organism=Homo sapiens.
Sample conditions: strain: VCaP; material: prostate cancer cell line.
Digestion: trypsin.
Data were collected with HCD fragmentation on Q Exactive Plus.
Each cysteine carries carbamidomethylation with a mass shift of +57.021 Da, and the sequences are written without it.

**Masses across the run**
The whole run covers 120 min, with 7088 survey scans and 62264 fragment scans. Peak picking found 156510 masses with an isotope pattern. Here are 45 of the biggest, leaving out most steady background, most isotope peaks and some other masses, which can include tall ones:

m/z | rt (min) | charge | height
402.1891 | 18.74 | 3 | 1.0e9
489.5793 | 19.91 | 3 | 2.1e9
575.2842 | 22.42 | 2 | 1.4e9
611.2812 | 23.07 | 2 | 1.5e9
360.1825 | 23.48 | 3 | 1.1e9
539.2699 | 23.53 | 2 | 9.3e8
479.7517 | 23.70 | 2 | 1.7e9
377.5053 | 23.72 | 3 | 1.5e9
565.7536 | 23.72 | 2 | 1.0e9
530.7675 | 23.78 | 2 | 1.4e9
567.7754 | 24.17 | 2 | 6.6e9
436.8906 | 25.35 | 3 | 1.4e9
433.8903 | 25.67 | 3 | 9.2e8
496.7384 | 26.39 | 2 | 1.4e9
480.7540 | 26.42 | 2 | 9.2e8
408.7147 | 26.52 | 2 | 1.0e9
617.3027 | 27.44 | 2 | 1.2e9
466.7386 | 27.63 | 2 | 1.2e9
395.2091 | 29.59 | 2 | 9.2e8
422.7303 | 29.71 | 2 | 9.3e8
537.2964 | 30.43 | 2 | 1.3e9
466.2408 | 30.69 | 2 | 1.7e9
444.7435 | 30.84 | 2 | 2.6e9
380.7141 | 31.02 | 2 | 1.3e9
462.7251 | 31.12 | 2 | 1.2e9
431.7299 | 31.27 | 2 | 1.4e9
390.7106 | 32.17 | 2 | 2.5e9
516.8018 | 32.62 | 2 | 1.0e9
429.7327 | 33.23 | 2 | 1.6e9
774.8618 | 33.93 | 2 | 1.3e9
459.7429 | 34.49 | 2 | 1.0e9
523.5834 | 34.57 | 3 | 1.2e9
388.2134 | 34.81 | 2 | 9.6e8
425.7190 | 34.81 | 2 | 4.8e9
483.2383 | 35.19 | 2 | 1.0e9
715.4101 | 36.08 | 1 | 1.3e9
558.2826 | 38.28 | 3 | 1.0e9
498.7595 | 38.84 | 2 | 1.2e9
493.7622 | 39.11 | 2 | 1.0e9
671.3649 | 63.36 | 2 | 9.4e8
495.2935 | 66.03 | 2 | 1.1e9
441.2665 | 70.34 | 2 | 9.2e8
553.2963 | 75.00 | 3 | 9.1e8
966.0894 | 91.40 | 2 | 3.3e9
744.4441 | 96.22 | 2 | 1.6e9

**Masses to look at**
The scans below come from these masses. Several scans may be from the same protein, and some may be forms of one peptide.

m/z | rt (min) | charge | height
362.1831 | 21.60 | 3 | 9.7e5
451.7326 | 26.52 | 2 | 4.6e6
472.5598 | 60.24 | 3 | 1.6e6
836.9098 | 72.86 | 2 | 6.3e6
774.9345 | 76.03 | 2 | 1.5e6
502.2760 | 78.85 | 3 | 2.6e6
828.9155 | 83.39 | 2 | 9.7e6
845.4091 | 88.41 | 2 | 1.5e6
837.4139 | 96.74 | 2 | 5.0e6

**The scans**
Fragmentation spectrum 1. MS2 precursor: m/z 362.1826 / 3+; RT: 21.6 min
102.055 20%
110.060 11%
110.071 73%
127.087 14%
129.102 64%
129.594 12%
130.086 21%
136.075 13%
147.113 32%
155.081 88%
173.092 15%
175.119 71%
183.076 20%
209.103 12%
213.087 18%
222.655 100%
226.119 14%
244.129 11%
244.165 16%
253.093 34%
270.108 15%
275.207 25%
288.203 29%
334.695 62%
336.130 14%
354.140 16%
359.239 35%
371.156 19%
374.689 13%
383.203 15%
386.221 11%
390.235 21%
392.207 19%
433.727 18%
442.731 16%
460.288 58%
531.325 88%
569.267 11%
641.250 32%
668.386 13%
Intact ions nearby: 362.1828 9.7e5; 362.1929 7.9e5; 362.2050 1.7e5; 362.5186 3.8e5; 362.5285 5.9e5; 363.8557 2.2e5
Likeliest peptide: EATDHATALR
ID confidence: fairly confident
Protein: Kazrin (KAZN, Q674X7)
Ion assignments: 175.119 (y1); 288.203 (y2); 359.239 (y3); 460.288 (y4); 531.325 (y5); 668.386 (y6); 334.695 (y6++); 392.207 (y7++); 442.731 (y8++); 383.203 (y7-H2O++); 433.727 (y8-H2O++); 183.076 (b2-H2O); 102.055 (a1); 173.092 (a2); 209.103 (int(HA)); 226.119 (int(ATA-H2O)); 244.129 (int(ATA)); 253.093 (int(DH)); 336.130 (int(TDH-H2O)); 354.140 (int(TDH)); 110.071 (H immonium)

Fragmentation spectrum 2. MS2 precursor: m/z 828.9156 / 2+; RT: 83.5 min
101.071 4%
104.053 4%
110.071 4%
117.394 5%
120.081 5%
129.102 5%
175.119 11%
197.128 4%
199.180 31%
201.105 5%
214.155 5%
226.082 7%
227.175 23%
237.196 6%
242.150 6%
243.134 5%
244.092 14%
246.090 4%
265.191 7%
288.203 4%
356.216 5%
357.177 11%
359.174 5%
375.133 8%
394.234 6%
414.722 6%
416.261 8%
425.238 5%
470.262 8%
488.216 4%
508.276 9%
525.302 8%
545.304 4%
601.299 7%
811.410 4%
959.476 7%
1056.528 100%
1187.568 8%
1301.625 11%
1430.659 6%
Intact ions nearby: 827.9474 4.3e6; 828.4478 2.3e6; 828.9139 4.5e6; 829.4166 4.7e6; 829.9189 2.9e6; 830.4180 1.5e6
Likeliest peptide: LLENMPMPWEQIR
ID confidence: confident
Protein: Pre-mRNA-processing-splicing factor 8 (PRPF8, Q6P2Q9)
Ion assignments: 175.119 (y1); 288.203 (y2); 416.261 (y3); 545.304 (y4); 414.722 (y6++); 959.476 (y7); 1056.528 (y8); 1187.568 (y9); 1430.659 (y11); 227.175 (b2); 356.216 (b3); 470.262 (b4); 601.299 (b5); 811.410 (y6-NH3); 199.180 (a2); 214.155 (int(QI-CO)); 226.082 (int(EN-H2O)); 242.150 (int(QI)); 243.134 (int(LE)); 244.092 (int(EN)); 246.090 (int(NM)); 357.177 (int(LEN)); 375.133 (int(ENM)); 488.216 (int(LENM)); 101.071 (Q immonium); 104.053 (M immonium)

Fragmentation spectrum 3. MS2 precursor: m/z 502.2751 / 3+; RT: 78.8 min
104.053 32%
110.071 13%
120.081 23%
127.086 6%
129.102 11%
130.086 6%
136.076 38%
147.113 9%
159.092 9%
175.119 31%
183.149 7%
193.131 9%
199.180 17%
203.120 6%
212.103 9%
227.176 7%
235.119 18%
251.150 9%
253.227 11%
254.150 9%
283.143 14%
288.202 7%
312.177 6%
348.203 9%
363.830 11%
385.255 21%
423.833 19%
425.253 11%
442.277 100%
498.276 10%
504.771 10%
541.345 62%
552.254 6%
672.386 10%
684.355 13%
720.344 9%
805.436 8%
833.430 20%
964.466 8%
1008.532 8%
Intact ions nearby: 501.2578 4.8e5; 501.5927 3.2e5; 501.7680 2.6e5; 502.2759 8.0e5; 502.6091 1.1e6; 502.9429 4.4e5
Likeliest peptide: LPHLWDAMVGPLR
ID confidence: confident
Protein: TATA-binding protein-associated factor 172 (BTAF1, O14981)
Ion assignments: 175.119 (y1); 288.202 (y2); 385.255 (y3); 193.131 (y3++); 442.277 (y4); 541.345 (y5); 672.386 (y6); 348.203 (b3); 833.430 (b7); 964.466 (b8); 425.253 (y4-NH3); 183.149 (a2); 805.436 (a7); 235.119 (int(PH)); 251.150 (int(HL)); 254.150 (int(VGP)); 552.254 (int(HLWD)); 720.344 (int(PHLWDA)); 104.053 (M immonium); 110.071 (H immonium); 159.092 (W immonium)

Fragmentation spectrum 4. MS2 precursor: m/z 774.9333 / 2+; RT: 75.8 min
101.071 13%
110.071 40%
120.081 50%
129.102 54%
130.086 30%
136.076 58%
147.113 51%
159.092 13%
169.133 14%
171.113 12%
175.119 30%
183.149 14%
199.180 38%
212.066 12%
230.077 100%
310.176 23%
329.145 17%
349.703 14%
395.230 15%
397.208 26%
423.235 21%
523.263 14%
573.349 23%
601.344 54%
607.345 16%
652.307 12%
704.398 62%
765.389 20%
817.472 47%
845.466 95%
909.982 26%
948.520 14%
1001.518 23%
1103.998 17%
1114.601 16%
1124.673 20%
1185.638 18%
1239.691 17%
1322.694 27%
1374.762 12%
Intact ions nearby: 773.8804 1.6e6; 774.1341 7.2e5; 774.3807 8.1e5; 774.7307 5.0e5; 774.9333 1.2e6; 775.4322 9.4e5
Likeliest peptide: RFSPIPFPPLSYK
ID confidence: confident
Protein: Pre-mRNA-processing-splicing factor 8 (PRPF8, Q6P2Q9)
Ion assignments: 147.113 (y1); 310.176 (y2); 397.208 (y3); 607.345 (y5); 704.398 (y6); 948.520 (y8); 601.344 (b5); 349.703 (b6++); 845.466 (b7); 423.235 (b7++); 1239.691 (b11); 129.102 (y1-H2O); 130.086 (y1-NH3); 573.349 (a5); 817.472 (a7); 395.230 (int(SPIP)); 120.081 (F immonium); 136.076 (Y immonium)
Another precursor seems to contribute: DNVSSPGGATIHALHVLESGGFR/3 at m/z 774.40, with 175.119 (y1); 230.077 (b2); 329.145 (b3); 523.263 (y5); 652.307 (y6); 765.389 (y7); 1001.518 (y9); 1114.601 (y10); 1185.638 (y11); 1322.694 (y12)

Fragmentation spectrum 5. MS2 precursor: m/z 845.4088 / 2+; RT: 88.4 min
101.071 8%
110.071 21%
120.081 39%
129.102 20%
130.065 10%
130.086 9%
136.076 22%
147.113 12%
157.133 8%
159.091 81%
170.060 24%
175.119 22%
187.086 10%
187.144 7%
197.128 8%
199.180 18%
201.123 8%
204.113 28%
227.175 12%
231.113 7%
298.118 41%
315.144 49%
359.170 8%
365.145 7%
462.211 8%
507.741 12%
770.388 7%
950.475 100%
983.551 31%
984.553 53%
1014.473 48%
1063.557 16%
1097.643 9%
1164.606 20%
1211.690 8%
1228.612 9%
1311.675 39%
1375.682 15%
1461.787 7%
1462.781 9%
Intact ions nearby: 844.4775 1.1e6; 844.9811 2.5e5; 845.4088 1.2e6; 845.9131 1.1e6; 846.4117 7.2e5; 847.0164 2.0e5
Likeliest peptide: WQFTLPM[Oxidation]MSTLYR
ID confidence: leaning
Alternatives: WQFTLPMM[Oxidation]STLYR (doubtful)
The doubt is over which residue is modified.
Protein: Pre-mRNA-processing-splicing factor 8 (PRPF8, Q6P2Q9)
Ion assignments (top candidate): 175.119 (y1); 770.388 (y6); 1014.473 (y8); 507.741 (y8++); 1228.612 (y10); 1375.682 (y11); 315.144 (b2); 462.211 (b3); 950.475 (y8-CH4SO); 1063.557 (y9-CH4SO); 1164.606 (y10-CH4SO); 1311.675 (y11-CH4SO); 298.118 (b2-NH3); 101.071 (Q immonium); 120.081 (F immonium); 136.076 (Y immonium); 159.091 (W immonium)

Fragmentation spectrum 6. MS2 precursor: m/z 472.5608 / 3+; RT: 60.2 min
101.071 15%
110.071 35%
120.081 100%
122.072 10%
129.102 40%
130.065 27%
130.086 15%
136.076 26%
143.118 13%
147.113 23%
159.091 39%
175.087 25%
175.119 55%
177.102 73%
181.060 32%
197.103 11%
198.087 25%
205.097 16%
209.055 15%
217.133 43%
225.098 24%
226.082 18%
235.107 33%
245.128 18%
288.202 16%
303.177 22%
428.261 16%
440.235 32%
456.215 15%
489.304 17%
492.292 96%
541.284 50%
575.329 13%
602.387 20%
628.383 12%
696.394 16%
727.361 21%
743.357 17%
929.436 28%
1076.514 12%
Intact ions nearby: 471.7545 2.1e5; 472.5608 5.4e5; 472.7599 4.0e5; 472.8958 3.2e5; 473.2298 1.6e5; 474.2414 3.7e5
Likeliest peptide: QNPFWW[Oxidation]THQR
ID confidence: tentative
Alternatives: QNPFW[Oxidation]WTHQR (doubtful)
The doubt is over which residue is modified.
Protein: Pre-mRNA-processing-splicing factor 8 (PRPF8, Q6P2Q9), if the peptide is right
Ion assignments (top candidate): 175.119 (y1); 303.177 (y2); 440.235 (y3); 541.284 (y4); 743.357 (y5); 929.436 (y6); 1076.514 (y7); 456.215 (y6-H2O++); 225.098 (b2-H2O); 226.082 (b2-NH3); 101.071 (a1); 217.133 (int(PF-CO)); 245.128 (int(PF)); 110.071 (H immonium); 120.081 (F immonium); 159.091 (W immonium)

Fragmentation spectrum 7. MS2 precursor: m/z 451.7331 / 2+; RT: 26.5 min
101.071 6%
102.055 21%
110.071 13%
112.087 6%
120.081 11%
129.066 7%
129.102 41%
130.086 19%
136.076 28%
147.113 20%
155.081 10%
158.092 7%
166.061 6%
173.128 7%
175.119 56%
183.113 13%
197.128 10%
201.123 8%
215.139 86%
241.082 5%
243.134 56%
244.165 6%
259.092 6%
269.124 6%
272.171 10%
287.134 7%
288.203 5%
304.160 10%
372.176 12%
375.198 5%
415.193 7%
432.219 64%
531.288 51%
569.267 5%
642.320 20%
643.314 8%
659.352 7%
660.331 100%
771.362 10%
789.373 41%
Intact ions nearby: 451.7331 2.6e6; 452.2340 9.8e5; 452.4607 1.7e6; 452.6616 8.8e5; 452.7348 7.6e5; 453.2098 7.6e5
Likeliest peptide: LEEVGAER
ID confidence: confident
Protein: Breast cancer metastasis-suppressor 1 (BRMS1, Q9HCU9)
Ion assignments: 175.119 (y1); 304.160 (y2); 375.198 (y3); 432.219 (y4); 531.288 (y5); 660.331 (y6); 789.373 (y7); 243.134 (b2); 372.176 (b3); 158.092 (y1-NH3); 287.134 (y2-NH3); 415.193 (y4-NH3); 642.320 (y6-H2O); 771.362 (y7-H2O); 215.139 (a2); 101.071 (int(GA-CO)); 129.066 (int(GA)); 241.082 (int(EE-H2O)); 259.092 (int(EE)); 102.055 (E immonium); 112.087 (R-NH3 immonium)

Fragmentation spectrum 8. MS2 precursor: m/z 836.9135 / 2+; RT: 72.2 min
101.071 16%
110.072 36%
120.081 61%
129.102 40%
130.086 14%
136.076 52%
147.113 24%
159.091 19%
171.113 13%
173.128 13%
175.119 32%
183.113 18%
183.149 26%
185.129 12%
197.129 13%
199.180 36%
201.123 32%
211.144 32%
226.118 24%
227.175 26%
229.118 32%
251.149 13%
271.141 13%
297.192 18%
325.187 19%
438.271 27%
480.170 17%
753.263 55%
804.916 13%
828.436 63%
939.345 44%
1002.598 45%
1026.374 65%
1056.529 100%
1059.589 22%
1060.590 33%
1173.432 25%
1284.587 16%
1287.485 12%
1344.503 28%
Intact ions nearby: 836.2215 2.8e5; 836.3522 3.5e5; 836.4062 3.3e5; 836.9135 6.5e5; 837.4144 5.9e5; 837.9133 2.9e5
Compared with scan 2, the neutral mass is about 16.00 Da heavier. The peaks in common include that scan's b2, y1 and y8.
Likeliest peptide: LLENM[Oxidation]PMPWEQIR
ID confidence: fairly confident
Protein: Pre-mRNA-processing-splicing factor 8 (PRPF8, Q6P2Q9)
Ion assignments: 175.119 (y1); 828.436 (y6); 1056.529 (y8); 227.175 (b2); 199.180 (a2); 804.916 (parent-CH4SO++); 101.071 (Q immonium); 159.091 (W immonium)

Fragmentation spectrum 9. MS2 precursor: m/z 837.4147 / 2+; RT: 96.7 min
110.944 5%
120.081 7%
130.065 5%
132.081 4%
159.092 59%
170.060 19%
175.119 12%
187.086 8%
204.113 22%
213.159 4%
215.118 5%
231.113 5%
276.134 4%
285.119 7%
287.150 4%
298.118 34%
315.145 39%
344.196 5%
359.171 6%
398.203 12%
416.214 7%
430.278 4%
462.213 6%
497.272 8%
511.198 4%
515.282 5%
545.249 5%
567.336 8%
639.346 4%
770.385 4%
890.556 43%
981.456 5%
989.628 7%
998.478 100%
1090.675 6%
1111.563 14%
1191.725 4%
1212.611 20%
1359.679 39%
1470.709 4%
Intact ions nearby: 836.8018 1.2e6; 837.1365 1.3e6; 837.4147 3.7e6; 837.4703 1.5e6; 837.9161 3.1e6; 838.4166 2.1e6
Likeliest peptide: WQFTLPMMSTLYR
ID confidence: confident
Protein: Pre-mRNA-processing-splicing factor 8 (PRPF8, Q6P2Q9)
Ion assignments: 175.119 (y1); 639.346 (y5); 770.385 (y6); 998.478 (y8); 1111.563 (y9); 1212.611 (y10); 1359.679 (y11); 315.145 (b2); 462.213 (b3); 981.456 (y8-NH3); 1470.709 (y12-NH3); 298.118 (b2-NH3); 545.249 (b4-H2O); 287.150 (a2); 276.134 (int(QF)); 120.081 (F immonium); 159.092 (W immonium)

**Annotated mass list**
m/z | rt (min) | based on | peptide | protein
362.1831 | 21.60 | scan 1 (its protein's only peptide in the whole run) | EATDHATALR | KAZN (rests on one peptide)
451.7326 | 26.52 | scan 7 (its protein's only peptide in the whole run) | LEEVGAER | BRMS1 (rests on one peptide)
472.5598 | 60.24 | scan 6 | QNPFWW[Oxidation]THQR (only a guess) | PRPF8, if the peptide is right
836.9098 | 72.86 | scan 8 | LLENM[Oxidation]PMPWEQIR | PRPF8
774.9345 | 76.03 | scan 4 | RFSPIPFPPLSYK | PRPF8
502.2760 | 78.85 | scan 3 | LPHLWDAMVGPLR | BTAF1
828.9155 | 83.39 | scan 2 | LLENMPMPWEQIR | PRPF8
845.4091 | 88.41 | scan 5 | WQFTLPM[Oxidation]MSTLYR (site uncertain) | PRPF8
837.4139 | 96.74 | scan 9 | WQFTLPMMSTLYR | PRPF8

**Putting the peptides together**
- Scans 2, 4, 5, 8 and 9: 3 peptides of Pre-mRNA-processing-splicing factor 8 (PRPF8, Q6P2Q9). These scans cover residues 102-114, 228-240 and 821-833 of its 2335 residues. Scan 6 may belong here too.